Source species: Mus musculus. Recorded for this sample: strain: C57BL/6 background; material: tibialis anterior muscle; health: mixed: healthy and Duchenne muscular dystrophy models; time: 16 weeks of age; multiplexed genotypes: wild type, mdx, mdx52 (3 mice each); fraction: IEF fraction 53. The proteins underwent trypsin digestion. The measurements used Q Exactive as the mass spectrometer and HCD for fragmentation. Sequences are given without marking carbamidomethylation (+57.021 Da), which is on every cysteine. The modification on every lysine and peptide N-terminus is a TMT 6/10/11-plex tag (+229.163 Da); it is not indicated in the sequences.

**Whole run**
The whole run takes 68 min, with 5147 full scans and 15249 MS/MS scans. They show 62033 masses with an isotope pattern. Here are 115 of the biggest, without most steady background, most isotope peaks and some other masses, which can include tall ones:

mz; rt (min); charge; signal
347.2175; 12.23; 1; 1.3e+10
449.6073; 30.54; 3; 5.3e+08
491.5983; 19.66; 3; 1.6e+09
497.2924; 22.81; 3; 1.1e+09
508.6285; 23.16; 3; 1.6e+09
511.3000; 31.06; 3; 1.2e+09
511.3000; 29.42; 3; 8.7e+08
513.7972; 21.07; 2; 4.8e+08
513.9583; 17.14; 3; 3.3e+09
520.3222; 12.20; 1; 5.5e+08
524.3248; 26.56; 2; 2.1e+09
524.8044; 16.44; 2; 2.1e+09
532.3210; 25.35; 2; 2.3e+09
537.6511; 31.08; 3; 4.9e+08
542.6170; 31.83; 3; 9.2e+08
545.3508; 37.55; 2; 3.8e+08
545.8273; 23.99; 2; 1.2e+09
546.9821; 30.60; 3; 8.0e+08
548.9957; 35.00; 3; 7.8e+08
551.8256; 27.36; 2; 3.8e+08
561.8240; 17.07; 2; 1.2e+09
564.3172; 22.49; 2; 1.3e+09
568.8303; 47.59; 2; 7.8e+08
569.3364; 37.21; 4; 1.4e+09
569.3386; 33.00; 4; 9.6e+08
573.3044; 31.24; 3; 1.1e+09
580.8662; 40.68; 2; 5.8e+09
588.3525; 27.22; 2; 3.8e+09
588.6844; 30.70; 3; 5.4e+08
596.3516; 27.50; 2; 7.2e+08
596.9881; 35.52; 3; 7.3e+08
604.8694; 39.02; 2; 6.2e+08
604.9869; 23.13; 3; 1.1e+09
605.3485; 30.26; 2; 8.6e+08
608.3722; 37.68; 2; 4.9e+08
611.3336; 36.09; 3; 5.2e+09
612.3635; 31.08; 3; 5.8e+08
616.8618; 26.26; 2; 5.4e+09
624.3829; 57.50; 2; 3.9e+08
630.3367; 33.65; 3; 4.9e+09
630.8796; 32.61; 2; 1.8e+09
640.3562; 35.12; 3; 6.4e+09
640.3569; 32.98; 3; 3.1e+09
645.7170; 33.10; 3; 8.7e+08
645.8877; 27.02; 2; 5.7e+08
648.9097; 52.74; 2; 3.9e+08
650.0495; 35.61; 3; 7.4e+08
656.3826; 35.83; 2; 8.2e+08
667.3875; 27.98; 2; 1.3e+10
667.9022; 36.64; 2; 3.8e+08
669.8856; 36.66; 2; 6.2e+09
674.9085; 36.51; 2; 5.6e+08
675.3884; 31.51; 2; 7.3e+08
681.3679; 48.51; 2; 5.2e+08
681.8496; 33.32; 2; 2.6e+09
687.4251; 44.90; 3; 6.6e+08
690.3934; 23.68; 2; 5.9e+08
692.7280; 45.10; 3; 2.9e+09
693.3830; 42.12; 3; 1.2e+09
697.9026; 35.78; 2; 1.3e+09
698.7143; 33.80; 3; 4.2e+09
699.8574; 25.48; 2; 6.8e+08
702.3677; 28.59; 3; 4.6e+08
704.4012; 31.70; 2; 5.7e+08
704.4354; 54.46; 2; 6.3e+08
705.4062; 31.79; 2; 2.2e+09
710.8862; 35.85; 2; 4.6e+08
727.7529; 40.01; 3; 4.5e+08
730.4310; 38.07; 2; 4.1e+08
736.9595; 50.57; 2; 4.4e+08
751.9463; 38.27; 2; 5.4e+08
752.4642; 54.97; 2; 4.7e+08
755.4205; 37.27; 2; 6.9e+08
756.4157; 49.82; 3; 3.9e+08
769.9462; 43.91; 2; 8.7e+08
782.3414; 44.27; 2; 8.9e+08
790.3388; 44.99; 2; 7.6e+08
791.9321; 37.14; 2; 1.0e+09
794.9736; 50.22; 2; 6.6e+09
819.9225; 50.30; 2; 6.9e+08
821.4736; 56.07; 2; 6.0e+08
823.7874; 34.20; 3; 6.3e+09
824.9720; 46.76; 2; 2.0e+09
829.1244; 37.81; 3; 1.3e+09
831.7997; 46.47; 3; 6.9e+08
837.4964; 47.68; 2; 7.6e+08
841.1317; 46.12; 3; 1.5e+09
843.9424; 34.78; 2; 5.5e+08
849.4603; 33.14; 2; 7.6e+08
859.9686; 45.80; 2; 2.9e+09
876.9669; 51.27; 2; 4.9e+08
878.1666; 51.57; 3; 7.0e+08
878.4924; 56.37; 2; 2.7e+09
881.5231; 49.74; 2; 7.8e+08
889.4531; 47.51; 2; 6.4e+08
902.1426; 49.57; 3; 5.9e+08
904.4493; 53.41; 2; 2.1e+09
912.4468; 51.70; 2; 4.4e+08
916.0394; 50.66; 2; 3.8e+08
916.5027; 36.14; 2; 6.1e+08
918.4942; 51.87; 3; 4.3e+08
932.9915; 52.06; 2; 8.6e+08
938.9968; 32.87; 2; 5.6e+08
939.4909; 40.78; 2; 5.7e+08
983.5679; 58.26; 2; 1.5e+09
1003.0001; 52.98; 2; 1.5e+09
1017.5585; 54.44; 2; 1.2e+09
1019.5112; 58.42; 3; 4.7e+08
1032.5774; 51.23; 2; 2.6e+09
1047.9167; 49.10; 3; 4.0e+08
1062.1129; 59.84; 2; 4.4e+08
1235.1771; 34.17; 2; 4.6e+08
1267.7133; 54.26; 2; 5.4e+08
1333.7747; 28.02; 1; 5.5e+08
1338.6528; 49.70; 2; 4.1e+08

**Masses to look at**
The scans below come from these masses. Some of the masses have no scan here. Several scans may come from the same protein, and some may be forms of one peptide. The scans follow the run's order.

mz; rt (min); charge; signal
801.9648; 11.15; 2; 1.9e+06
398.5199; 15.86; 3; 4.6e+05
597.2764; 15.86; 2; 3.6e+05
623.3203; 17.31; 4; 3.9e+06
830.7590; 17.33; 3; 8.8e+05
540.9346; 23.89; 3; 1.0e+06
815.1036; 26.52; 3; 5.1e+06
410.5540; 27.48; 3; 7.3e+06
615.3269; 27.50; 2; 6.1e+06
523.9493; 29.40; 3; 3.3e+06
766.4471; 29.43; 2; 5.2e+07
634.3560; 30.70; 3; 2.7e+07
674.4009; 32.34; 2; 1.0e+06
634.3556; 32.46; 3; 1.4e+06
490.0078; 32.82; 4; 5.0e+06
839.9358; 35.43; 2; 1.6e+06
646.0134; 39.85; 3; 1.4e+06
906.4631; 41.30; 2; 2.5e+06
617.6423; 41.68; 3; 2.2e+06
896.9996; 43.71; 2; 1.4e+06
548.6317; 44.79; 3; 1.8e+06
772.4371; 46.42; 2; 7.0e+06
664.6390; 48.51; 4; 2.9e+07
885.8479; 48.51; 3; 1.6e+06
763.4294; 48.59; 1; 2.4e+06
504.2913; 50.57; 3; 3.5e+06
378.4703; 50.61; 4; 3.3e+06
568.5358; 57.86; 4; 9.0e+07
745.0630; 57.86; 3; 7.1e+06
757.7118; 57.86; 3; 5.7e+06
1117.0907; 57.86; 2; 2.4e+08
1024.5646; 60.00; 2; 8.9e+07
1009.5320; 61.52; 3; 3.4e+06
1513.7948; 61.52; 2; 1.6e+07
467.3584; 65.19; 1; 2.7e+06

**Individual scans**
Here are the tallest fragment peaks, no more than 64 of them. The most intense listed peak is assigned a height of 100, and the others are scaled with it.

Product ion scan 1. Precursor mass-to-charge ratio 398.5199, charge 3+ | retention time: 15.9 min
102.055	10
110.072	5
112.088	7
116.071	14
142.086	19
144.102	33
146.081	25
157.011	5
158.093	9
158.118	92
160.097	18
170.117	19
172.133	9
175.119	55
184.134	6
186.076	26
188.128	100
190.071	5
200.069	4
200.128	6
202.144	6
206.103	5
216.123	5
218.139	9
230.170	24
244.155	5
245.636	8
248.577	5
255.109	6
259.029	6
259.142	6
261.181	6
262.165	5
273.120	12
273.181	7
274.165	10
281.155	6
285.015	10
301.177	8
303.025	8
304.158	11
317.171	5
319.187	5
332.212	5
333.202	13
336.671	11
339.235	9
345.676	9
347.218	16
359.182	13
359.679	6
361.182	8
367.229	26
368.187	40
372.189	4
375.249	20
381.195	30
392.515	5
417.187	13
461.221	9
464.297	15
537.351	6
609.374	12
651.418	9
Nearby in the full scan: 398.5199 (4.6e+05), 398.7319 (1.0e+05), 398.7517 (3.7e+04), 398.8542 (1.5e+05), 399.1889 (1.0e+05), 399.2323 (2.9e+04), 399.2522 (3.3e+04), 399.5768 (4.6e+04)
Peak identities:
- 110.07: immonium H
- 112.09: immonium R-NH3
- 158.09: y1-NH3
- 175.12: y1
- 230.17: intact tag
- 273.12: y2-NH3
- 339.24: a1
- 361.18: y3
- 367.23: b1
- 392.52: p-H2O³⁺
- 417.19: b5²⁺
Possible sequences:
1) HIAEDADR and a calcium ion in place of two protons (+37.947 Da), position not fixed by the fragments | 0.90
From: Tropomyosin alpha-1 chain (Tpm1, P58771)

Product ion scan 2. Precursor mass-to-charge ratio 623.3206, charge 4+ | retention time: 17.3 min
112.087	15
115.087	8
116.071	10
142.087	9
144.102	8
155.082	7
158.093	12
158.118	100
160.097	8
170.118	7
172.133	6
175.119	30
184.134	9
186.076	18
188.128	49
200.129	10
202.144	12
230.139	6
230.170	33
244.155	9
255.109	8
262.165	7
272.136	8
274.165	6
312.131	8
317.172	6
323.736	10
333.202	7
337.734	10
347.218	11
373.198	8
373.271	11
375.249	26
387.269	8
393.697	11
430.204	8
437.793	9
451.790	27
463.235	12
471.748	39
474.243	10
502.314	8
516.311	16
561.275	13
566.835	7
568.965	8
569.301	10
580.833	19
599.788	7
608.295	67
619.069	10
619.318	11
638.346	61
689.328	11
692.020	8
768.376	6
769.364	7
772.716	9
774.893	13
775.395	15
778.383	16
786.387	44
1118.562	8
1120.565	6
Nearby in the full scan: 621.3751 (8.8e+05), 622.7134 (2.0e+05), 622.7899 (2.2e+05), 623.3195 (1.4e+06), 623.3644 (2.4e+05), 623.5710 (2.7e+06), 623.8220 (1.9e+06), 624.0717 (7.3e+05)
Peak identities:
- 112.09: immonium R-NH3
- 155.08: internal PG
- 158.09: y1-NH3
- 175.12: y1
- 230.17: intact tag
- 272.14: y2-NH3
- 337.73: b2²⁺
- 387.27: b3²⁺
- 393.70: y9²⁺
- 430.20: internal TGDR
- 451.79: b4²⁺
- 463.24: y10-NH3²⁺
- 471.75: y10²⁺
- 474.24: y5
- 516.31: b5²⁺
- 561.28: y6
- 568.97: b11³⁺
- 569.30: b11³⁺ iso1
- 580.83: b6²⁺
- 599.79: y13-NH3²⁺
- 608.30: y13²⁺
- 619.07: p-NH3⁴⁺
- 619.32: p-NH3⁴⁺ iso1
- 638.35: b7²⁺
- 689.33: y8
- 692.02: b16³⁺
- 768.38: y9-H2O
- 769.36: y9-NH3
- 772.72: b19³⁺
- 774.89: b10²⁺
- 775.40: b10²⁺ iso1
- 786.39: y9
Possible sequences:
1) SKVEEEDTGDRPGASGAGNR | 0.99
From: EH domain binding protein 1-like 1 (Ehbp1l1, E9QP49)

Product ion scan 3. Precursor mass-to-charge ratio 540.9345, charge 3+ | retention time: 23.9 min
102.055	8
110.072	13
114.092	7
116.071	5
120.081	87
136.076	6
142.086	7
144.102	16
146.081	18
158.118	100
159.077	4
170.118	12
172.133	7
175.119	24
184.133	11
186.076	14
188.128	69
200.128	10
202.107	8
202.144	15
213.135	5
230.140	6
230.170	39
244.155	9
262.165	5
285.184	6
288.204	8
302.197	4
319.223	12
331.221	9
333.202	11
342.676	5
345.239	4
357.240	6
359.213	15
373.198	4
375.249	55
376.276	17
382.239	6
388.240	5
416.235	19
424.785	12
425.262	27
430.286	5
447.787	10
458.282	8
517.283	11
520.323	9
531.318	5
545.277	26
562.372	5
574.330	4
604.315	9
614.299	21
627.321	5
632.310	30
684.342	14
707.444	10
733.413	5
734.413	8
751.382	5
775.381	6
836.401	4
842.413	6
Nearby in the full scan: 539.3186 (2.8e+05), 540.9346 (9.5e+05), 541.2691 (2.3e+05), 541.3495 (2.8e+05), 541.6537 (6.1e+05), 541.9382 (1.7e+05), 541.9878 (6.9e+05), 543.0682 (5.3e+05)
Peak identities:
- 102.06: immonium E
- 110.07: immonium H
- 120.08: immonium F
- 175.12: y1
- 213.14: y3²⁺
- 230.17: intact tag
- 288.20: y2
- 342.68: y6²⁺
- 388.24: a2
- 416.24: b2
- 425.26: y3
- 517.28: a3
- 545.28: b3
- 604.32: a4
- 614.30: b4-H2O
- 627.32: y5
- 632.31: b4
- 684.34: y6
- 836.40: b6
- 842.41: y8
Possible sequences:
1) GEESFGTGSDHIR | 0.98
From: Phosphoglucomutase-1 (Pgm1, Q9D0F9) (or a close relative)

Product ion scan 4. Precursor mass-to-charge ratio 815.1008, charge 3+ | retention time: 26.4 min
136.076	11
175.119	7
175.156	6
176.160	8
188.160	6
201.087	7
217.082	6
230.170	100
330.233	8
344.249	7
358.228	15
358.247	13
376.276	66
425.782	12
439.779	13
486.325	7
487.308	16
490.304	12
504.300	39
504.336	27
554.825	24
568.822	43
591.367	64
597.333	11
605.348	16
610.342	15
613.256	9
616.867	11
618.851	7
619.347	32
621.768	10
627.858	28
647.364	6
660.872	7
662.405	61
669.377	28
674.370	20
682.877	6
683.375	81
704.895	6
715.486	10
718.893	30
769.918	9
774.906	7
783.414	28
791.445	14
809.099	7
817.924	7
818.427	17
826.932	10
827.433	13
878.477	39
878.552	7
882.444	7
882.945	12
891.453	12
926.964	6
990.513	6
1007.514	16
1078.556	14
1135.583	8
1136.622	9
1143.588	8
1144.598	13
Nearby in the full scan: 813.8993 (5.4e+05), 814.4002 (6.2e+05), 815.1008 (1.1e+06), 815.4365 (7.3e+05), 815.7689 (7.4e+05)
Peak identities:
- 136.08: immonium Y
- 201.09: internal AE
- 217.08: internal ES
- 230.17: intact tag
- 330.23: a1
- 358.23: b1
- 358.25: b2²⁺
- 376.28: y1
- 439.78: b3²⁺
- 486.33: y2-H2O
- 487.31: y2-NH3
- 504.30: b4²⁺
- 504.34: y2
- 568.82: b5²⁺
- 591.37: y3
- 610.34: b6-H2O²⁺
- 619.35: b6²⁺
- 662.41: y4
- 674.37: b7-H2O²⁺
- 683.38: b7²⁺
- 715.49: b2
- 718.89: b8²⁺
- 774.91: b9-NH3²⁺
- 783.41: b9²⁺
- 791.45: y5
- 809.10: p-H2O³⁺
- 817.92: b10-H2O²⁺
- 826.93: b10²⁺
- 827.43: b10²⁺ iso1
- 878.48: y6
- 878.55: b3
- 882.44: b11-H2O²⁺
- 882.95: b11-NH3²⁺
- 891.45: b11²⁺
- 926.96: b12²⁺
- 1007.51: y7
- 1078.56: y8
Possible sequences:
1) QKYEETQAESEASQK | 0.75

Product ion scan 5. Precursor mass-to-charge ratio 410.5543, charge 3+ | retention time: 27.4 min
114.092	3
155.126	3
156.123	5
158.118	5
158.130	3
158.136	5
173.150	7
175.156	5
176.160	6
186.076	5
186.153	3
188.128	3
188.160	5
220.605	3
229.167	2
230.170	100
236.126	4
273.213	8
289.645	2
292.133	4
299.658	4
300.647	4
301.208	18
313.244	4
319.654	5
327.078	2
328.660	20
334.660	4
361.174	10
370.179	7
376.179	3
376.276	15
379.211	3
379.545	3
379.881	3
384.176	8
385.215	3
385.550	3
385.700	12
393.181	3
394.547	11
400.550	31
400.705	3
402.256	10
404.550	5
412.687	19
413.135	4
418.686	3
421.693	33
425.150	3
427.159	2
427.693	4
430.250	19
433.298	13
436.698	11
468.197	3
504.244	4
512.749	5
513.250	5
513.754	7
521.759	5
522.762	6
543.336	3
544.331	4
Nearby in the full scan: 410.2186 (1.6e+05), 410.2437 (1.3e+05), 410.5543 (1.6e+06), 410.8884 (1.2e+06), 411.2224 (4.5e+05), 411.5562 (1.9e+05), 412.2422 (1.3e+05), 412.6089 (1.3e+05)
Peak identities:
- 230.17: intact tag
- 273.21: a1
- 292.13: y3-NH3²⁺
- 300.65: y3²⁺
- 301.21: b1
- 376.28: y1
- 400.71: y5²⁺
- 402.26: a2
- 404.55: p-H2O³⁺
- 430.25: b2
- 433.30: y2
- 543.34: b3
Possible sequences:
1) AELSEGK plus a calcium ion in place of two protons (+37.947 Da), site not determined | 0.90
From: Tropomyosin alpha-1 chain (Tpm1, P58771)

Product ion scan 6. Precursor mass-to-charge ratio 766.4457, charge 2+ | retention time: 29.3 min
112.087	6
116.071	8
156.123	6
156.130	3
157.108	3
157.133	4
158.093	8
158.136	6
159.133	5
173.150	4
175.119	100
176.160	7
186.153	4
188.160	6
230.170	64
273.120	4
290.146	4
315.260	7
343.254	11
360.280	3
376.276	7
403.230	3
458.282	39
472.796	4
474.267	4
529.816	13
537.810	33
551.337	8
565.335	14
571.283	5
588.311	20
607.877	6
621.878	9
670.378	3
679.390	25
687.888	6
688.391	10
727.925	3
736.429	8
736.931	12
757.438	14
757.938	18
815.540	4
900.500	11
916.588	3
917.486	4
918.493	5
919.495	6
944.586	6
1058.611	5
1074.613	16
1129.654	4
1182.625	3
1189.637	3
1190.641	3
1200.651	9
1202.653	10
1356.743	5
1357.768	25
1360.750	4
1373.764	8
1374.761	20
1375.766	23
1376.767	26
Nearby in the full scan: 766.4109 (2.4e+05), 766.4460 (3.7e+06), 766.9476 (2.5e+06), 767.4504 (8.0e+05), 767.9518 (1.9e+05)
Peak identities:
- 112.09: immonium R-NH3
- 157.11: y1-H2O
- 158.09: y1-NH3
- 175.12: y1
- 230.17: intact tag
- 273.12: y2-NH3
- 290.15: y2
- 315.26: a1
- 343.25: b1
- 403.23: y3
- 458.28: b2
- 472.80: b4²⁺
- 474.27: y4
- 529.82: b5²⁺
- 537.81: y7²⁺
- 565.34: b6²⁺
- 571.28: y5-NH3
- 588.31: y5
- 621.88: b7²⁺
- 679.39: b8²⁺
- 757.44: p-H2O²⁺
- 757.94: p-NH3²⁺
- 815.54: b3
- 916.59: a4
- 944.59: b4
- 1074.61: y7
- 1129.65: b6
- 1189.64: y8
- 1190.64: y8 iso1
- 1357.77: b8
Possible sequences:
1) LDKENAIDR | 0.50
2) LDKENALDR | 0.50
The sequence fits with Ile and with Leu.
From: Tropomyosin alpha-1 chain (Tpm1, P58771) (or a close relative)

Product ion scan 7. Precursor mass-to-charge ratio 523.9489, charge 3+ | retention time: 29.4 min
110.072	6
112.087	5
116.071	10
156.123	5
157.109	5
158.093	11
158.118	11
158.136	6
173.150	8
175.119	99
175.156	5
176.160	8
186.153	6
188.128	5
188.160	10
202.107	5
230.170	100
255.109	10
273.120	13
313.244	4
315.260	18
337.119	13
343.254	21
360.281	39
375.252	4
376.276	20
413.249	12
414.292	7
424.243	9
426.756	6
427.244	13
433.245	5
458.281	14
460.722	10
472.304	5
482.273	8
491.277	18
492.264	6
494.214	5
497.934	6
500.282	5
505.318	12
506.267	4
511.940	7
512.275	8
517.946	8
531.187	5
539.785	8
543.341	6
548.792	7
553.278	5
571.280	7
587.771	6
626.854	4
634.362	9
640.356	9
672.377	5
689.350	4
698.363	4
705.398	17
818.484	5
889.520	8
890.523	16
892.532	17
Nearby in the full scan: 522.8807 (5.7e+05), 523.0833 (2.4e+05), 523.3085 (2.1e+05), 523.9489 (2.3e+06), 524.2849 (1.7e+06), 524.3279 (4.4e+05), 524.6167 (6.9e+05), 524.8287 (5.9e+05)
Peak identities:
- 112.09: immonium R-NH3
- 157.11: y1-H2O
- 158.09: y1-NH3
- 175.12: y1
- 230.17: intact tag
- 273.12: y2-NH3
- 315.26: a1
- 343.25: b1
- 458.28: b2
- 517.95: p-H2O³⁺
- 539.79: b5-H2O²⁺
- 548.79: b5²⁺
- 571.28: y5-NH3
- 698.36: b8²⁺
Possible sequences:
1) LDKENAIDR with a calcium ion in place of two protons (+37.947 Da) (unlocalised) | 0.45
2) LDKENALDR + a calcium ion in place of two protons (+37.947 Da) (site open) | 0.45
The sequence fits with Ile and with Leu.
From: Tropomyosin alpha-1 chain (Tpm1, P58771) (or a close relative)

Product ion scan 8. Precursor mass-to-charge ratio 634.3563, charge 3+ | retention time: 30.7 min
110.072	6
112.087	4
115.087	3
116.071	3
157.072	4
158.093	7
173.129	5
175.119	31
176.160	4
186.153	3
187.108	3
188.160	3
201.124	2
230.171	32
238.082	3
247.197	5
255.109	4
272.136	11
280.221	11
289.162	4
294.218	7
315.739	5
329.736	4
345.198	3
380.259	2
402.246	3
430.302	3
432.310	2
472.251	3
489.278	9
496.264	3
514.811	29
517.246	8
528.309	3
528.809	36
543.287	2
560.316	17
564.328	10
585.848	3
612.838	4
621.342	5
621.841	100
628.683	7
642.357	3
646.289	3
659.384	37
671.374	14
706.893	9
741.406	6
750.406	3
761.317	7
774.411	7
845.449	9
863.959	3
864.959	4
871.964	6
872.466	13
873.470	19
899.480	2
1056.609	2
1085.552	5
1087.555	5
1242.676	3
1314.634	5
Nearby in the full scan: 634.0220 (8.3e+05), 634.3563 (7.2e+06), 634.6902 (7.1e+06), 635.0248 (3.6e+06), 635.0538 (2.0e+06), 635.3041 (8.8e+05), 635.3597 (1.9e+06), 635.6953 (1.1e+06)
Peak identities:
- 112.09: immonium R-NH3
- 158.09: y1-NH3
- 173.13: internal SL-CO
- 175.12: y1
- 201.12: internal SL
- 230.17: intact tag
- 272.14: y2-NH3
- 289.16: y2
- 294.22: b1²⁺
- 329.74: b2²⁺
- 380.26: b3²⁺
- 402.25: y3
- 472.25: y4-NH3
- 489.28: y4
- 528.81: b6²⁺
- 543.29: y5-NH3
- 560.32: y5
- 564.33: b7²⁺
- 612.84: b8-H2O²⁺
- 621.84: b8²⁺
- 628.68: p-NH3³⁺
- 642.36: y6-NH3
- 659.38: y6
- 671.37: b9²⁺
- 706.89: b10²⁺
- 741.41: b11-H2O²⁺
- 750.41: b11²⁺
- 774.41: y7
- 845.45: y8
- 1056.61: b6
- 1242.68: b8
- 1314.63: y13
Possible sequences:
1) KATD(-h2o)AEADVASLNR | 0.75
2) KATDAE(-h2o)ADVASLNR | 0.10
The peaks do not settle the modification site.
From: Tropomyosin alpha-1 chain (Tpm1, P58771) (or a close relative)

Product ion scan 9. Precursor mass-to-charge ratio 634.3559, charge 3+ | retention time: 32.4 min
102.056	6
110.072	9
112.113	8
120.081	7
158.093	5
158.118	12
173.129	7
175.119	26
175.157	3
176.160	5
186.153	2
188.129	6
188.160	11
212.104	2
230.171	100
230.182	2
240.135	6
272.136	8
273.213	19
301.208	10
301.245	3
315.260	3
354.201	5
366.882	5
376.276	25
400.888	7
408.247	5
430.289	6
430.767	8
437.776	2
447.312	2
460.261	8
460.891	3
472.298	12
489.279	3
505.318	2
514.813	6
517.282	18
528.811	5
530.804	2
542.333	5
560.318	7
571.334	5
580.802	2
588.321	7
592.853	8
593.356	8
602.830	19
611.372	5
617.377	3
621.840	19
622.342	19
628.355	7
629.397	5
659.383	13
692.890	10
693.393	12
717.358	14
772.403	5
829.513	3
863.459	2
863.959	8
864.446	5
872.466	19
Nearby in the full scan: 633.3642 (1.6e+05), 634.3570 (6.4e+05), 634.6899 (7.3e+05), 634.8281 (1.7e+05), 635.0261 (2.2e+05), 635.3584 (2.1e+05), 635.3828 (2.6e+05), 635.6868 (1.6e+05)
Peak identities:
- 102.06: immonium E
- 158.09: y1-NH3
- 175.12: y1
- 230.17: intact tag
- 272.14: y2-NH3
- 489.28: y4
- 528.81: b6²⁺
- 560.32: y5
- 621.84: b8²⁺
- 622.34: b8²⁺ iso1
- 628.36: p-H2O³⁺
- 659.38: y6
Possible sequences:
1) KATD(-h2o)AEADVASLNR | 0.10
2) KATDAE(-h2o)ADVASLNR | 0.10
3) KATDAEAD(-h2o)VASLNR | 0.10
The peaks do not settle the modification site.
From: Tropomyosin alpha-1 chain (Tpm1, P58771) (or a close relative), if the peptide is right

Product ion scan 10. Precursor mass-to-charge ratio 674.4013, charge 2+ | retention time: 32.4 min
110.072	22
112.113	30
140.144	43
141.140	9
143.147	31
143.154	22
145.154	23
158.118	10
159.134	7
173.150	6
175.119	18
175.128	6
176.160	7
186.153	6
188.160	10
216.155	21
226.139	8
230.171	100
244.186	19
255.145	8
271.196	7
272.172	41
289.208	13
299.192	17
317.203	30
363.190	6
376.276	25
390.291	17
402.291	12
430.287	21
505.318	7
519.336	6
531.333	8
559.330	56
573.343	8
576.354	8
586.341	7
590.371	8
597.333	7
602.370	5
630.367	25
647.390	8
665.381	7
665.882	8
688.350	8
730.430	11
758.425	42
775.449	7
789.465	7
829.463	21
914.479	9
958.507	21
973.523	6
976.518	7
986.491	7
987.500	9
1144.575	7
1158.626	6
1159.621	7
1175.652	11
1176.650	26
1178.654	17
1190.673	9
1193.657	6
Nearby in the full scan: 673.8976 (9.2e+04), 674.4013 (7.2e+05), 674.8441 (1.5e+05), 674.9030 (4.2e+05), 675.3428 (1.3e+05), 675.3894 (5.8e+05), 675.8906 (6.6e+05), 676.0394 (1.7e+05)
Peak identities:
- 230.17: intact tag
- 289.21: a1
- 317.20: b1
- 376.28: y1
- 402.29: a2
- 430.29: b2
- 519.34: y2
- 531.33: a3
- 559.33: b3
- 573.34: y3-NH3
- 590.37: y3
- 602.37: a4
- 630.37: b4
- 665.88: p-NH3²⁺
- 730.43: a5
- 758.43: b5
- 789.47: y5
- 829.46: b6
Possible sequences:
1) SLEAQAE(me)K | 0.90
From: Tropomyosin alpha-1 chain (Tpm1, P58771) (or a close relative)

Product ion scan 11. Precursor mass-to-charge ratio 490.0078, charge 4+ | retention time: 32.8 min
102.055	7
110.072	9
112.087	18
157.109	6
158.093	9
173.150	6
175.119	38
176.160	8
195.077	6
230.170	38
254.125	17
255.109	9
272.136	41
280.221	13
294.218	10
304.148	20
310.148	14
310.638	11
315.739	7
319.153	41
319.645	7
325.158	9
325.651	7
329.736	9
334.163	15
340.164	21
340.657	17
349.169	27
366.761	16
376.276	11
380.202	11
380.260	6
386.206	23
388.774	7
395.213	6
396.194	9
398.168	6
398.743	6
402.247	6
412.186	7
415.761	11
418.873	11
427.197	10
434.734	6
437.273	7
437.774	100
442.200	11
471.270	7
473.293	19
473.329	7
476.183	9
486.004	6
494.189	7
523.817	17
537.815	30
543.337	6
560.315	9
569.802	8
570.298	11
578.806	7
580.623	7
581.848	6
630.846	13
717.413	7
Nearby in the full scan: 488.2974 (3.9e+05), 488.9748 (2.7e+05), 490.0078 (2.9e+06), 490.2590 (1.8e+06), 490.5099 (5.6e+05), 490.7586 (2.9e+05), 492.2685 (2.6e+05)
Peak identities: no assignments
Possible sequences: unidentified

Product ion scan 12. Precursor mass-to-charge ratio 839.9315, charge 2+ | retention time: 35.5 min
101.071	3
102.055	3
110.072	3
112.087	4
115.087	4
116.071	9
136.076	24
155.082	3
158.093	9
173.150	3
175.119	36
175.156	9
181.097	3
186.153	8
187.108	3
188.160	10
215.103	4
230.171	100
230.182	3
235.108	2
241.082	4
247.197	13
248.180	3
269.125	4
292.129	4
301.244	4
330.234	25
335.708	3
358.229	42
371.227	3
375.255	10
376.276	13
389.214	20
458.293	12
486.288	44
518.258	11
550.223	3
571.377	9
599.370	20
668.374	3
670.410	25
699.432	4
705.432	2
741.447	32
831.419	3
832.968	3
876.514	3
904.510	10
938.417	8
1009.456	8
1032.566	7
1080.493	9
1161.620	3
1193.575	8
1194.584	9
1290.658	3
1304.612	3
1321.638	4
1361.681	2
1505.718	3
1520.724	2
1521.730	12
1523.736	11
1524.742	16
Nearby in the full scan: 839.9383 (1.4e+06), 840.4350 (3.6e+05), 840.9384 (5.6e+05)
Peak identities:
- 101.07: immonium Q
- 102.06: immonium E
- 112.09: immonium R-NH3
- 136.08: immonium Y
- 158.09: y1-NH3
- 175.12: y1
- 187.11: internal AE(me)-CO
- 215.10: internal AE(me)
- 230.17: intact tag
- 235.11: internal AY
- 292.13: internal YQ
- 330.23: a1
- 358.23: b1
- 389.21: y3
- 458.29: a2
- 486.29: b2
- 518.26: y4
- 571.38: a3
- 599.37: b3
- 670.41: b4
- 741.45: b5
- 831.42: p-NH3²⁺
- 876.51: a6
- 904.51: b6
- 938.42: y7
- 1009.46: y8
- 1032.57: b7
- 1080.49: y9
- 1161.62: b8
- 1193.58: y10
- 1194.58: y10 iso1
- 1290.66: b9
- 1304.61: y11-NH3
- 1321.64: y11
- 1361.68: b10
Possible sequences:
1) QQLAAYQEEAE(me)R | 0.90
From: Homer protein homolog 1 (Homer1, Q9Z2Y3)

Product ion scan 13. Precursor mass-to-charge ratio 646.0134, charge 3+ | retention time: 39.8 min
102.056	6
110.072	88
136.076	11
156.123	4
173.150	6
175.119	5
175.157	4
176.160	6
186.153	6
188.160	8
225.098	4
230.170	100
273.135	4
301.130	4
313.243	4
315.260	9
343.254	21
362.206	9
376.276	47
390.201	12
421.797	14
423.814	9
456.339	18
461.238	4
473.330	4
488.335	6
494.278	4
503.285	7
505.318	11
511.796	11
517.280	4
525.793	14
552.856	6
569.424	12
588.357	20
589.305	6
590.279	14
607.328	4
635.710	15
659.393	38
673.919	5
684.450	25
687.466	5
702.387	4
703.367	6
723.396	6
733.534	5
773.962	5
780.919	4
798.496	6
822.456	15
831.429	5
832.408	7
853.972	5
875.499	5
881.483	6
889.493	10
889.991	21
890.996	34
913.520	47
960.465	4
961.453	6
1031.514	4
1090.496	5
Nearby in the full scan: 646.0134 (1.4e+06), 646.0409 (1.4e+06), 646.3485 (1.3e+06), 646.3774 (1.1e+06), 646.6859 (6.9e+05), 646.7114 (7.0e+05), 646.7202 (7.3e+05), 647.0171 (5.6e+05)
Peak identities:
- 102.06: immonium E
- 110.07: immonium H
- 136.08: immonium Y
- 230.17: intact tag
- 273.14: internal HY-CO
- 301.13: internal HY
- 315.26: a1
- 343.25: b1
- 376.28: y1
- 456.34: b2
- 505.32: y2
- 517.28: b7-NH3²⁺
- 525.79: b7²⁺
- 569.42: b3
- 588.36: y3-CH4SO
- 607.33: b8²⁺
- 659.39: y4-CH4SO
- 684.45: b4
- 723.40: y4
- 798.50: b5
- 822.46: y5-CH4SO
- 913.52: b6
Possible sequences:
1) ILLDNDHYAM(ox)EK | 0.99
From: Lon protease homolog 2, peroxisomal (Lonp2, Q9DBN5)

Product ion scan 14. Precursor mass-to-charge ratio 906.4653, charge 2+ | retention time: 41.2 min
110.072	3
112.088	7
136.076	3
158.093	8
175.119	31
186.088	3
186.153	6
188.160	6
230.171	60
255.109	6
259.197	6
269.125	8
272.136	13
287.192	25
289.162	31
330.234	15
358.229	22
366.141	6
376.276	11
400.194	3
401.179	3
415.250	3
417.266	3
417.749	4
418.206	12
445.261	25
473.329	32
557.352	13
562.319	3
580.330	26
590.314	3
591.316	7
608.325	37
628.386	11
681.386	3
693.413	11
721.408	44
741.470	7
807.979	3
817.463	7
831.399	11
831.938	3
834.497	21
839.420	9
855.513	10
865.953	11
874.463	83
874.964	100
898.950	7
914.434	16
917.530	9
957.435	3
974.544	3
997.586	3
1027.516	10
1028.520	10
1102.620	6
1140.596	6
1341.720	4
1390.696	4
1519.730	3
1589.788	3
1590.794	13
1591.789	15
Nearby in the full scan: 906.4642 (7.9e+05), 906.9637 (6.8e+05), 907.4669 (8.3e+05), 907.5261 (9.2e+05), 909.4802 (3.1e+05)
Peak identities:
- 112.09: immonium R-NH3
- 136.08: immonium Y
- 158.09: y1-NH3
- 175.12: y1
- 230.17: intact tag
- 259.20: a1
- 272.14: y2-NH3
- 287.19: b1
- 289.16: y2
- 330.23: a2
- 358.23: b2
- 400.19: y3-H2O
- 401.18: y3-NH3
- 417.27: a3
- 418.21: y3
- 445.26: b3
- 580.33: a4
- 590.31: b4-H2O
- 608.33: b4
- 693.41: a5
- 721.41: b5
- 831.40: y7
- 834.50: b6
- 874.46: p-CH4SO²⁺
- 874.96: p-CH4SO²⁺ iso1
- 914.43: y8-CH4SO
- 917.53: b7-CH4SO
- 1027.52: y9-CH4SO
- 1028.52: y9-CH4SO iso1
- 1140.60: y10-CH4SO
- 1390.70: y12-CH4SO
Possible sequences:
1) GASYLLM(ox)GQVEENR | 0.99
From: Procollagen C-endopeptidase enhancer 1 (Pcolce, Q61398)

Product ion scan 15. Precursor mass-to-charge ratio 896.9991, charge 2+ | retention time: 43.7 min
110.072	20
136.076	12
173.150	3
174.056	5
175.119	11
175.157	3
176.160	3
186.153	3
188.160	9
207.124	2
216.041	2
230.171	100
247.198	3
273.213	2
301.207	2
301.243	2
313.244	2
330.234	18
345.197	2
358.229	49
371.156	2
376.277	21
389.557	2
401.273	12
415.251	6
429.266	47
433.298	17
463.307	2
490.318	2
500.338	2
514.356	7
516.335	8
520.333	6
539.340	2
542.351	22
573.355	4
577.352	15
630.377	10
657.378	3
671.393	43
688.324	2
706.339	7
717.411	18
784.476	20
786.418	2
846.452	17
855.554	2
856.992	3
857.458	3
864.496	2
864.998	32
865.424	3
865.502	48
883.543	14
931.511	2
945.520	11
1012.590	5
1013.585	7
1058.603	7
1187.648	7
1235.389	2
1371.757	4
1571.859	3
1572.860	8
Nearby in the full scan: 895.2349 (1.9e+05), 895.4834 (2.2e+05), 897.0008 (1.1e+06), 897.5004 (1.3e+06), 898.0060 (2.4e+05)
Peak identities:
- 230.17: intact tag
- 330.23: a1
- 358.23: b1
- 376.28: y1
- 401.27: a2
- 429.27: b2
- 433.30: y2
- 514.36: a3
- 516.34: y3-CH4SO
- 542.35: b3
- 573.36: y4-CH4SO
- 630.38: y5-CH4SO
- 671.39: b4
- 717.41: y6-CH4SO
- 784.48: b5
- 846.45: y7-CH4SO
- 855.55: a6
- 865.00: p-CH4SO²⁺
- 865.50: p-CH4SO²⁺ iso1
- 883.54: b6
- 945.52: y8-CH4SO
- 1012.59: b7
- 1013.59: b7 iso1
- 1058.60: y9-CH4SO
- 1187.65: y10-CH4SO
Possible sequences:
1) QAIELVESGGM(ox)GK | 0.99
From: Sodium/hydrogen exchanger 1 (Slc9a1, Q61165)

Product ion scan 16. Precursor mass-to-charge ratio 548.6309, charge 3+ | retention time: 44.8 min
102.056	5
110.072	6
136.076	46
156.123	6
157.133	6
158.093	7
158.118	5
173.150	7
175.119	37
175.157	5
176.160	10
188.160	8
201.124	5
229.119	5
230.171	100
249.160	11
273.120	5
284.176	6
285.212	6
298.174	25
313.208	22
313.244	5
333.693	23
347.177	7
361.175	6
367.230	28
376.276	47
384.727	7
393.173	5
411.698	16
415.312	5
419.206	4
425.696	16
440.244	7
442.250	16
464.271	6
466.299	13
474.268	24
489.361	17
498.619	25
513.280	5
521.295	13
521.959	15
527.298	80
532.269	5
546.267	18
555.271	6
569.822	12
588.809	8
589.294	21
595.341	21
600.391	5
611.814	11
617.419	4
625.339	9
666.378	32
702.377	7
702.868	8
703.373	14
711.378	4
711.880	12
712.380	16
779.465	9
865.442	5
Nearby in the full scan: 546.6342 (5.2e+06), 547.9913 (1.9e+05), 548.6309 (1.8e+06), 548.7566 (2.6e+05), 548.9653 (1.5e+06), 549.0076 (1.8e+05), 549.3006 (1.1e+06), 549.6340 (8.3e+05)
Peak identities:
- 102.06: immonium E
- 230.17: intact tag
- 376.28: y1
- 440.24: y5-H2O²⁺
- 442.25: b2-CH4SO
- 489.36: y2
- 513.28: y6²⁺
- 527.30: p-CH4SO³⁺
- 569.82: y7²⁺
- 600.39: y3-NH3
- 617.42: y3
- 625.34: y8-H2O²⁺
Possible sequences:
1) M(ox)ELQEIQLK plus a calcium ion in place of two protons (+37.947 Da), site not determined | 0.20
2) M(ox)EIQEIQLK with a calcium ion in place of two protons (+37.947 Da); the site is not settled | 0.20
The sequence fits with Ile and with Leu.
From: Tropomyosin alpha-1 chain (Tpm1, P58771) (or a close relative), if the peptide is right

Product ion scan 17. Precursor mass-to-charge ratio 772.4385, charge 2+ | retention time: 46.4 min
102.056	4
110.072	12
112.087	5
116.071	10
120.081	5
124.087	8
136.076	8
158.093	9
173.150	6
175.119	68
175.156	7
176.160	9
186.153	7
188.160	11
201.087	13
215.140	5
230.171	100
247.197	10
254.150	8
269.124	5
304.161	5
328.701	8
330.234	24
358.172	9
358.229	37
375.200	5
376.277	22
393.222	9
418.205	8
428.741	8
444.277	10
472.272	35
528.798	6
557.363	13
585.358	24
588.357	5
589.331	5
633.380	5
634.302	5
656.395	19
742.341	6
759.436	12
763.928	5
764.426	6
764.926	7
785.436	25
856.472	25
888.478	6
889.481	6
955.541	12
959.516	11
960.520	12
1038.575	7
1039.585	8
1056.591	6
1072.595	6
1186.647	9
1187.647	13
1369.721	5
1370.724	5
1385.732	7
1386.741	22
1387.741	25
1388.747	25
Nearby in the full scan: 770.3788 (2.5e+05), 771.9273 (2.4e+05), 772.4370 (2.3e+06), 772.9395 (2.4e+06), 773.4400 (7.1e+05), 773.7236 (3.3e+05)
Peak identities:
- 102.06: immonium E
- 112.09: immonium R-NH3
- 158.09: y1-NH3
- 175.12: y1
- 201.09: internal AE
- 215.14: internal TL
- 230.17: intact tag
- 304.16: y2
- 330.23: a1
- 358.17: y3-NH3
- 358.23: b1
- 375.20: y3
- 444.28: a2
- 472.27: b2
- 557.36: a3
- 585.36: b3
- 589.33: y5
- 656.40: b4
- 759.44: y7
- 763.93: p-NH3²⁺
- 764.43: p-NH3²⁺ iso1
- 764.93: p-NH3²⁺ iso2
- 785.44: b5
- 856.47: b6
- 888.48: y8
- 889.48: y8 iso1
- 955.54: b7
- 959.52: y9
- 960.52: y9 iso1
- 1038.58: b8-H2O
- 1039.59: b8-H2O iso1
- 1056.59: b8
- 1072.60: y10
- 1186.65: y11
Possible sequences:
1) QNLAEAVTLAER | 0.99
From: Golgin subfamily A member 5 (Golga5, Q9QYE6)

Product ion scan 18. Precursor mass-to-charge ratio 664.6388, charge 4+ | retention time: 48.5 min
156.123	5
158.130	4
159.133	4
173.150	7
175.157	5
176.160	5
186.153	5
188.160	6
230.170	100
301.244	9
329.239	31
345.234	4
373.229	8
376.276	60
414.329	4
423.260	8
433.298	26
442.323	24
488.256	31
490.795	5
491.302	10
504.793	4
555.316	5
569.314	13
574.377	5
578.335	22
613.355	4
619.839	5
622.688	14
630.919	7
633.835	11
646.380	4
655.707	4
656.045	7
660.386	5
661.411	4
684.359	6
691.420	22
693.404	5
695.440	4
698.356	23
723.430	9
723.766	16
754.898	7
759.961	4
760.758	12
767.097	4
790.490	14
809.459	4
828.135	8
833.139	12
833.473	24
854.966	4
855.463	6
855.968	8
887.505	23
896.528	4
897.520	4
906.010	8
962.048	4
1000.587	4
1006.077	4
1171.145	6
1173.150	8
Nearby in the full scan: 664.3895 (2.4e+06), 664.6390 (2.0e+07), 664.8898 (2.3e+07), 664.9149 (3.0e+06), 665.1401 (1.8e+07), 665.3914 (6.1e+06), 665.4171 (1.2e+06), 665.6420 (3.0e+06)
Peak identities:
- 230.17: intact tag
- 345.23: a1
- 373.23: b1
- 376.28: y1
- 423.26: b3²⁺
- 488.26: b2
- 491.30: y2
- 504.79: b4²⁺
- 569.31: b5²⁺
- 574.38: y6²⁺
- 578.34: y3
- 622.69: b9³⁺
- 630.92: y7²⁺
- 633.84: b6²⁺
- 655.71: b10³⁺
- 656.05: b10³⁺ iso1
- 660.39: p-NH3⁴⁺
- 691.42: y4
- 693.40: b11³⁺
- 695.44: y8²⁺
- 698.36: b7²⁺
- 723.43: y12³⁺
- 723.77: y12³⁺ iso1
- 754.90: b8²⁺
- 759.96: y9²⁺
- 760.76: b13³⁺
- 790.49: y5
- 906.01: y11²⁺
Possible sequences:
1) E(me)DKYEEEIKVLSDK | 0.90
From: Tropomyosin alpha-1 chain (Tpm1, P58771)

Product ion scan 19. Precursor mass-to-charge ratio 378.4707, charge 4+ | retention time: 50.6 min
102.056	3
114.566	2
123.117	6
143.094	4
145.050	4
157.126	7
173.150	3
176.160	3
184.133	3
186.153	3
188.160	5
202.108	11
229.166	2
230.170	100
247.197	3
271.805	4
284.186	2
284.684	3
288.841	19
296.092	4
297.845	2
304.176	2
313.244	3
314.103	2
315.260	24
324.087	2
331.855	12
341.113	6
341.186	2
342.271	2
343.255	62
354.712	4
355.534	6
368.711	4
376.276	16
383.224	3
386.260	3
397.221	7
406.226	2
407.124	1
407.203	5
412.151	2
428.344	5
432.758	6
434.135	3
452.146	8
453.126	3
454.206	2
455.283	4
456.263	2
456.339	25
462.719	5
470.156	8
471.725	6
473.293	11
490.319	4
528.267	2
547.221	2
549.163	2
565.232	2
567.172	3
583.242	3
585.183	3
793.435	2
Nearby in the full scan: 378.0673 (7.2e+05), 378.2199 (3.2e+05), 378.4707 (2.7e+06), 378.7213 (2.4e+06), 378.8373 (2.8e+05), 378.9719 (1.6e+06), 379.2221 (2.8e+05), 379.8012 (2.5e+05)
Peak identities:
- 102.06: immonium E
- 230.17: intact tag
- 315.26: a1
- 324.09: internal E(ca)GV
- 343.26: b1
- 376.28: y1
- 428.34: a2
- 456.34: b2
- 462.72: y6-H2O²⁺
- 471.73: y6²⁺
- 473.29: y2-NH3
- 490.32: y2
- 528.27: y7²⁺
- 793.44: b5
Possible sequences:
1) LLLEGVENK with a calcium ion in place of two protons (+37.947 Da) (unlocalised) | 0.90
From: Long-chain-fatty-acid--CoA ligase 1 (Acsl1, P41216)

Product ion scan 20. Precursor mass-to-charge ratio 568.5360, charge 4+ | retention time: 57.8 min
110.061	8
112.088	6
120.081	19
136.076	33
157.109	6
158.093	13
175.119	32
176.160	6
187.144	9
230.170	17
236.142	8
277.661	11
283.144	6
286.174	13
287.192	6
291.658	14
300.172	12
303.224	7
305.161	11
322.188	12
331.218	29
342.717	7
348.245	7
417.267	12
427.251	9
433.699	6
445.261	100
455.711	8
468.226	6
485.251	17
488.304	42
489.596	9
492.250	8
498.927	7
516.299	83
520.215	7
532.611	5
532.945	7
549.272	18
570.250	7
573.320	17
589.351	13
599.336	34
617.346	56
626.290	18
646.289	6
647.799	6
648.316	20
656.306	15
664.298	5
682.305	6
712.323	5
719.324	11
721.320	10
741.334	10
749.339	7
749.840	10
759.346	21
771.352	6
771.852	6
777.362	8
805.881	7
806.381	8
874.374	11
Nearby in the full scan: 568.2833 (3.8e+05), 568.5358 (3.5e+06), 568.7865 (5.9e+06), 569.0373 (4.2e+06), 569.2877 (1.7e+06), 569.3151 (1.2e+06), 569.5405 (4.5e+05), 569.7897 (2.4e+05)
Peak identities:
- 112.09: immonium R-NH3
- 120.08: immonium F
- 136.08: immonium Y
- 157.11: y1-H2O
- 158.09: y1-NH3
- 175.12: y1
- 230.17: intact tag
- 286.17: internal ATI
- 303.22: a1
- 305.16: y2-NH3
- 322.19: y2
- 331.22: b1
- 417.27: a2
- 427.25: b2-H2O
- 445.26: b2
- 468.23: y3-NH3
- 485.25: y3
- 488.30: a3
- 516.30: b3
- 589.35: a4
- 599.34: b4-H2O
- 617.35: b4
- 647.80: y10-NH3²⁺
- 648.32: y4
- 656.31: y10²⁺
- 771.35: y12²⁺
- 771.85: y12²⁺ iso1
Possible sequences:
1) TNATITELVIGNEYYFR with a calcium ion in place of two protons (+37.947 Da) (unlocalised) | 0.90
From: Myosin-binding protein C, slow-type (Mybpc1, Q6P6L5)

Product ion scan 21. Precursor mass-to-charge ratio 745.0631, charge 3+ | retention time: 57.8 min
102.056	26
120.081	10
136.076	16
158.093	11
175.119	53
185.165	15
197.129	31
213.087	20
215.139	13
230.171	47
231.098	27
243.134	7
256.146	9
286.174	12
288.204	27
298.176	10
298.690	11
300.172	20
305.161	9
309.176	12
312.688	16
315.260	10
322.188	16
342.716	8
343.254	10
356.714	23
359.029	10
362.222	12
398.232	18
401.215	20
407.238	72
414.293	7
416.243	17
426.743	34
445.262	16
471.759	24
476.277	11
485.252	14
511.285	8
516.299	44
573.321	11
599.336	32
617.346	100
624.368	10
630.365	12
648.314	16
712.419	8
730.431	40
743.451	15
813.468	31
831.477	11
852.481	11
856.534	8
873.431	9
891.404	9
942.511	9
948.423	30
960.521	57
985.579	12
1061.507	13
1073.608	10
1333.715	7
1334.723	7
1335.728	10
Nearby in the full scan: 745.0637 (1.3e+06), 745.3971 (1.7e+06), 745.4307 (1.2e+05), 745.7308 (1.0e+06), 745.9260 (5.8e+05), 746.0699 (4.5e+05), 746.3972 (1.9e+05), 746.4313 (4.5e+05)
Compared with scan 20, the neutral mass is about 37.95 Da lighter. The peaks in common include scan 20's b2, b3, b4, y1, y2, y3 and y4.
Peak identities:
- 102.06: immonium E
- 120.08: immonium F
- 136.08: immonium Y
- 158.09: y1-NH3
- 175.12: y1
- 197.13: internal TI-H2O
- 213.09: internal TE-H2O
- 215.14: internal TI
- 230.17: intact tag
- 231.10: internal TE
- 243.13: internal EL
- 305.16: y2-NH3
- 322.19: y2
- 445.26: b2
- 485.25: y3
- 516.30: b3
- 599.34: b4-H2O
- 617.35: b4
- 648.31: y4
- 712.42: b5-H2O
- 730.43: b5
- 813.47: b6-H2O
- 831.48: b6
- 891.40: y6
- 942.51: b7-H2O
- 948.42: y7
- 960.52: b7
- 1061.51: y8
- 1073.61: b8
Possible sequences:
1) TNATITELVIGNEYYFR | 0.99
From: Myosin-binding protein C, slow-type (Mybpc1, Q6P6L5)

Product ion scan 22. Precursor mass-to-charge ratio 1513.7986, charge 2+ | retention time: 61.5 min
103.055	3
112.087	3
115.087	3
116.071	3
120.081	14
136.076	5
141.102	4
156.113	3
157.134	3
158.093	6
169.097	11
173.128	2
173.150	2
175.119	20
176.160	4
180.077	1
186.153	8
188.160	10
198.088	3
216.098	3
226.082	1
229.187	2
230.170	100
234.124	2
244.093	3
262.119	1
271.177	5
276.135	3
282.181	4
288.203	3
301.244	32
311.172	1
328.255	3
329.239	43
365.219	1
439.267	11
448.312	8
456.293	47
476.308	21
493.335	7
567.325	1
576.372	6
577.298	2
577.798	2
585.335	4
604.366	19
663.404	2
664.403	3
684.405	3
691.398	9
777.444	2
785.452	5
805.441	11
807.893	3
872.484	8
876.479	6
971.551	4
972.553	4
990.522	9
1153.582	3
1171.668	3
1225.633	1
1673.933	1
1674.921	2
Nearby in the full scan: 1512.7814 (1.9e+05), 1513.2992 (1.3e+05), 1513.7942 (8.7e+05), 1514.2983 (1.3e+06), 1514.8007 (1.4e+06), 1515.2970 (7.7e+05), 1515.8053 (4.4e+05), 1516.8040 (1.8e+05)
Peak identities:
- 112.09: immonium R-NH3
- 120.08: immonium F
- 136.08: immonium Y
- 141.10: internal PA-CO
- 158.09: y1-NH3
- 169.10: internal PA
- 175.12: y1
- 198.09: internal QS-H2O
- 216.10: internal QS
- 226.08: internal EN-H2O
- 230.17: intact tag
- 234.12: internal NF-CO
- 244.09: internal EN
- 262.12: internal NF
- 271.18: y2-NH3
- 276.14: internal FQ
- 282.18: internal PAL
- 288.20: y2
- 301.24: a1
- 329.24: b1
- 439.27: y4-NH3
- 448.31: a2
- 456.29: y4
- 476.31: b2
- 567.33: y5-H2O
- 576.37: a3
- 585.34: y5
- 604.37: b3
- 663.40: a4
- 684.41: y6
- 691.40: b4
- 777.44: a5
- 785.45: y7
- 805.44: b5
- 872.48: y8
- 876.48: b6
- 971.55: y9
- 972.55: y9 iso1
- 990.52: b7
- 1153.58: b8
- 1171.67: y11
- 1673.93: y15
Possible sequences:
1) VFQSNANYAENFIQSIVSTVEPALR | 0.99
From: Phosphoglucomutase-1 (Pgm1, Q9D0F9)

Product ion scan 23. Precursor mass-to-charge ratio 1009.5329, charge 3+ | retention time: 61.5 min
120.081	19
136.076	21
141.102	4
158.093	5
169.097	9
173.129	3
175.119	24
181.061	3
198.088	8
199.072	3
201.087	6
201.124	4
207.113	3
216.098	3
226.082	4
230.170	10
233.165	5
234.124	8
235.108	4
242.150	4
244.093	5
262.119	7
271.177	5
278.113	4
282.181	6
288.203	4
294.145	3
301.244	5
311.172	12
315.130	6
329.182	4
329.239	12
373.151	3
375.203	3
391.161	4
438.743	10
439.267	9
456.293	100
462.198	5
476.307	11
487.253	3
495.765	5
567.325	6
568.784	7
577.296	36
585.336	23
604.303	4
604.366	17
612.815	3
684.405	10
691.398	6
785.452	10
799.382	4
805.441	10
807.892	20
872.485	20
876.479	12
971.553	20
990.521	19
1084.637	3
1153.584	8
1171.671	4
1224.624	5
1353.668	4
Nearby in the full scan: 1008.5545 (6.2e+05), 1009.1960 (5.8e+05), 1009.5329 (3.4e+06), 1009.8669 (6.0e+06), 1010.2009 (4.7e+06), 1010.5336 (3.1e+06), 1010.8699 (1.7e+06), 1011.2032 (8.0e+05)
The same neutral mass as scan 22, at another charge and at about the same time. The peaks in common include that scan's y2, y4, y5, y6, y7, y8, y9 and y11.
Peak identities:
- 120.08: immonium F
- 136.08: immonium Y
- 141.10: internal PA-CO
- 158.09: y1-NH3
- 169.10: internal PA
- 173.13: internal SI-CO
- 175.12: y1
- 198.09: internal QS-H2O
- 201.09: internal AE
- 201.12: internal SI
- 207.11: internal YA-CO
- 216.10: internal QS
- 226.08: internal EN-H2O
- 230.17: intact tag
- 234.12: internal NF-CO
- 235.11: internal YA
- 242.15: internal IQ
- 244.09: internal EN
- 262.12: internal NF
- 271.18: y2-NH3
- 278.11: internal NY
- 282.18: internal PAL
- 288.20: y2
- 301.24: a1
- 311.17: internal IQS-H2O
- 315.13: internal AEN
- 329.18: internal IQS
- 329.24: b1
- 373.15: internal ENF-H2O
- 375.20: internal NFI
- 391.16: internal ENF
- 439.27: y4-NH3
- 456.29: y4
- 462.20: internal AENF
- 476.31: b2
- 567.33: y5-H2O
- 585.34: y5
- 604.37: b3
- 684.41: y6
- 691.40: b4
- 785.45: y7
- 805.44: b5
- 872.49: y8
- 876.48: b6
- 971.55: y9
- 990.52: b7
- 1084.64: y10
- 1153.58: b8
- 1171.67: y11
- 1224.62: b9
- 1353.67: b10
Possible sequences:
1) VFQSNANYAENFIQSIVSTVEPALR | 0.99
From: Phosphoglucomutase-1 (Pgm1, Q9D0F9)

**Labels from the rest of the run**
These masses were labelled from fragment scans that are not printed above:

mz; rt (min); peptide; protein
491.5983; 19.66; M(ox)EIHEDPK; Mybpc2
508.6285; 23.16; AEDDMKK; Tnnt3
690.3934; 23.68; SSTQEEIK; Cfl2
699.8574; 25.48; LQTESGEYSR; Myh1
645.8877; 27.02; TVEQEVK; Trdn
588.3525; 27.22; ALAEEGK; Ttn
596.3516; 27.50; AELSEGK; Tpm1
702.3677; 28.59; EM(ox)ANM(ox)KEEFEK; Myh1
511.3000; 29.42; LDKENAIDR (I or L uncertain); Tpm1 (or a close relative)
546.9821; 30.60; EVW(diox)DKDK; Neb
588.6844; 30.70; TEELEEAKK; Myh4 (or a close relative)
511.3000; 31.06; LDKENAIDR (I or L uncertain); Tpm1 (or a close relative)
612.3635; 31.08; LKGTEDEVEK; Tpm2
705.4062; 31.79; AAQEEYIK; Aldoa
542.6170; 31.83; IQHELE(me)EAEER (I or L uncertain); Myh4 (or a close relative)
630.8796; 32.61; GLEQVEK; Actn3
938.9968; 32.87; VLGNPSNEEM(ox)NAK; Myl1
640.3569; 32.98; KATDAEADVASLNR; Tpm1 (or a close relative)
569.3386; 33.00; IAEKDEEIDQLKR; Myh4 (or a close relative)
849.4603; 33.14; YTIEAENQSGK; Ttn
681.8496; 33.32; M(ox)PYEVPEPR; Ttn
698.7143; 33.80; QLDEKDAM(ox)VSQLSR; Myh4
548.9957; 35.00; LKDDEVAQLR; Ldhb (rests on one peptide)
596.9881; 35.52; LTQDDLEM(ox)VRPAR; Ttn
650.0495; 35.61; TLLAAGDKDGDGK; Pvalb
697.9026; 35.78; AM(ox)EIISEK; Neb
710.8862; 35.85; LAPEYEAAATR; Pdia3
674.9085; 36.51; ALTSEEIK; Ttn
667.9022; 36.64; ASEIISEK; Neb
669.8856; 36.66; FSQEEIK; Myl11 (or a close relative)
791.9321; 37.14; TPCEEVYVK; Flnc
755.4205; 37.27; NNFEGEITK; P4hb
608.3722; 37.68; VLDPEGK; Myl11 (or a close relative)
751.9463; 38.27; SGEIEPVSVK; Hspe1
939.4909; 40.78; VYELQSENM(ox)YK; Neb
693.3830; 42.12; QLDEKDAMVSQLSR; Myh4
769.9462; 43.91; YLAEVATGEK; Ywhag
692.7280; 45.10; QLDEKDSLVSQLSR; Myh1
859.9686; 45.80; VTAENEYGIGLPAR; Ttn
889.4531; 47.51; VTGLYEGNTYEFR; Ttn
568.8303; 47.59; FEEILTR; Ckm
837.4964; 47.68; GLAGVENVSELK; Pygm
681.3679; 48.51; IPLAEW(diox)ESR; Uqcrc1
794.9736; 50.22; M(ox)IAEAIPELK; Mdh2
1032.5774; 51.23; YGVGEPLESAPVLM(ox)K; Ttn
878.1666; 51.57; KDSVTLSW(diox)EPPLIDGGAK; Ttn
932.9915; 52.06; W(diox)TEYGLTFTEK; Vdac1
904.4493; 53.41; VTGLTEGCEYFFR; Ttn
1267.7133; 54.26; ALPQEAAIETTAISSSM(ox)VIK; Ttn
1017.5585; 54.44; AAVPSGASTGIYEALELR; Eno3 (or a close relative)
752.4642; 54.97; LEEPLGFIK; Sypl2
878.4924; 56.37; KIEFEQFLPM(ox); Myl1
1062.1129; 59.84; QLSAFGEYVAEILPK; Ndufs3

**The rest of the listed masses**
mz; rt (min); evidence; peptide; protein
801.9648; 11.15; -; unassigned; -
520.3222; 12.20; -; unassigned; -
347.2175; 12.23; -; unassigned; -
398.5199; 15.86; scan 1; HIAEDADR plus a calcium ion in place of two protons (+37.947 Da), site not determined; Tpm1
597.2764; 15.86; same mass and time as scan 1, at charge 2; HIAEDADR and a calcium ion in place of two protons (+37.947 Da), position not fixed by the fragments; Tpm1
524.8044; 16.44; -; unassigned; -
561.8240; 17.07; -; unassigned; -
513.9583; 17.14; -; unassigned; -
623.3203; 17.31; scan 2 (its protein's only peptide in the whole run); SKVEEEDTGDRPGASGAGNR; Ehbp1l1 (rests on one peptide)
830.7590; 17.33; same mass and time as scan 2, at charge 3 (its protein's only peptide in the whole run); SKVEEEDTGDRPGASGAGNR; Ehbp1l1 (rests on one peptide)
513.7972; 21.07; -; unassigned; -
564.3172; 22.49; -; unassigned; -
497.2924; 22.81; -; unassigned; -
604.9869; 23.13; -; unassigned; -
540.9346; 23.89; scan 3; GEESFGTGSDHIR; Pgm1 (or a close relative)
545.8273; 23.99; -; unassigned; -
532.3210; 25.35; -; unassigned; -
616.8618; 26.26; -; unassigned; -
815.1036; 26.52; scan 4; QKYEETQAESEASQK (uncertain); -
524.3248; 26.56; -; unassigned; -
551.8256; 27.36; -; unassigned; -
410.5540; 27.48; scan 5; AELSEGK, carrying a calcium ion in place of two protons (+37.947 Da) at an undetermined site; Tpm1
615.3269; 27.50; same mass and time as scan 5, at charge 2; AELSEGK, carrying a calcium ion in place of two protons (+37.947 Da) at an undetermined site; Tpm1
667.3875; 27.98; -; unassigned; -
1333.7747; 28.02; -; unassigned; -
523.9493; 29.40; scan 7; LDKENAIDR with a calcium ion in place of two protons (+37.947 Da) (unlocalised) (I or L uncertain); Tpm1 (or a close relative)
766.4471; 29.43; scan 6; LDKENAIDR (I or L uncertain); Tpm1 (or a close relative)
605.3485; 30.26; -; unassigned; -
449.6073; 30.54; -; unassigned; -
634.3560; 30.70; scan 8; KATD(-h2o)AEADVASLNR (site uncertain); Tpm1 (or a close relative)
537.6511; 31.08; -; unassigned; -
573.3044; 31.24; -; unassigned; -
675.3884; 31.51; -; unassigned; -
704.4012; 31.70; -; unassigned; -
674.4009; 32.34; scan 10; SLEAQAE(me)K; Tpm1 (or a close relative)
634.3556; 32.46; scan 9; KATD(-h2o)AEADVASLNR (only a guess); Tpm1 (or a close relative), if the peptide is right
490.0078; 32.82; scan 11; unassigned; -
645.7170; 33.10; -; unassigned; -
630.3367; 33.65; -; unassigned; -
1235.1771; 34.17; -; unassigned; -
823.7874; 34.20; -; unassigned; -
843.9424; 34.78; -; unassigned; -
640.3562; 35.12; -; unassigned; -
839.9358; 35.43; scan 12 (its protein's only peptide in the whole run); QQLAAYQEEAE(me)R; Homer1 (rests on one peptide)
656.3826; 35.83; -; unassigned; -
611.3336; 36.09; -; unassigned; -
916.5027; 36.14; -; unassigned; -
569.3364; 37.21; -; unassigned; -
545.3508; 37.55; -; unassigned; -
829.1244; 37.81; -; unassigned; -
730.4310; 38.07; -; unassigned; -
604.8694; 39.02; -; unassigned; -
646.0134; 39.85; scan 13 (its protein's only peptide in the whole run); ILLDNDHYAM(ox)EK; Lonp2 (rests on one peptide)
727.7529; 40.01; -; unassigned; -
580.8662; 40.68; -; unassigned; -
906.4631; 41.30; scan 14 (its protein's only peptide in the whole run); GASYLLM(ox)GQVEENR; Pcolce (rests on one peptide)
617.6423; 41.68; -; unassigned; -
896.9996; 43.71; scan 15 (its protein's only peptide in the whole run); QAIELVESGGM(ox)GK; Slc9a1 (rests on one peptide)
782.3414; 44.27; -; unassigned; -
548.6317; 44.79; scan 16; M(ox)ELQEIQLK with a calcium ion in place of two protons (+37.947 Da); the site is not settled (only a guess); Tpm1 (or a close relative), if the peptide is right
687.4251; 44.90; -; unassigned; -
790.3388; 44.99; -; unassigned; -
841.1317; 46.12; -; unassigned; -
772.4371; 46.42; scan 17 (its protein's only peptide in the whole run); QNLAEAVTLAER; Golga5 (rests on one peptide)
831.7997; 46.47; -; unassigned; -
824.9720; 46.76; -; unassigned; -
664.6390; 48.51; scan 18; E(me)DKYEEEIKVLSDK; Tpm1
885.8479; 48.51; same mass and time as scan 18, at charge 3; E(me)DKYEEEIKVLSDK; Tpm1
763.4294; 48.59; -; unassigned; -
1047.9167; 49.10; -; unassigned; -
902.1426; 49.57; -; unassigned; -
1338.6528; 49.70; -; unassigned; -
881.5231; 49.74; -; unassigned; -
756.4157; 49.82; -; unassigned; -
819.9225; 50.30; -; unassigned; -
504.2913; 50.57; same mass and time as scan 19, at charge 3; LLLEGVENK and a calcium ion in place of two protons (+37.947 Da), position not fixed by the fragments; Acsl1
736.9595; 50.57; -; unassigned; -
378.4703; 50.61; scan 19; LLLEGVENK, carrying a calcium ion in place of two protons (+37.947 Da) at an undetermined site; Acsl1
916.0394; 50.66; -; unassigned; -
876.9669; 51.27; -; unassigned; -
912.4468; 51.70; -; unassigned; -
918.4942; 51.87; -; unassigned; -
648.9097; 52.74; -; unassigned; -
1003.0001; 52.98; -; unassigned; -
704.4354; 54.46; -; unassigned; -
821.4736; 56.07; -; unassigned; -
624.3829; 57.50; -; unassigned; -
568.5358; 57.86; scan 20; TNATITELVIGNEYYFR, carrying a calcium ion in place of two protons (+37.947 Da) at an undetermined site; Mybpc1
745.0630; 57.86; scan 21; TNATITELVIGNEYYFR; Mybpc1
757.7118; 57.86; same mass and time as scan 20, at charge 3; TNATITELVIGNEYYFR with a calcium ion in place of two protons (+37.947 Da) (unlocalised); Mybpc1
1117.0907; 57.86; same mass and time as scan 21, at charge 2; TNATITELVIGNEYYFR; Mybpc1
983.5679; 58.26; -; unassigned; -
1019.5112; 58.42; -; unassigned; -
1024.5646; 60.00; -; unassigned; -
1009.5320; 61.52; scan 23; VFQSNANYAENFIQSIVSTVEPALR; Pgm1
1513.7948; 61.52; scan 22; VFQSNANYAENFIQSIVSTVEPALR; Pgm1
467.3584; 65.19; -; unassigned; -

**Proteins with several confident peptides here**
- Scans 1, 5, 6, 7, 8, 10 and 18: 6 peptides of Tropomyosin alpha-1 chain (Tpm1, P58771). These scans cover residues 13-21, 77-90, 153-160, 183-189, 206-213 and 218-231 of its 284 residues. 3 of the peptides could also come from a close relative. Scans 9 and 16 may belong here too.
- Scans 3, 22 and 23: 2 peptides of Phosphoglucomutase-1 (Pgm1, Q9D0F9). These scans cover residues 28-52 and 375-387 of its 562 residues. 1 of the peptides could also come from a close relative.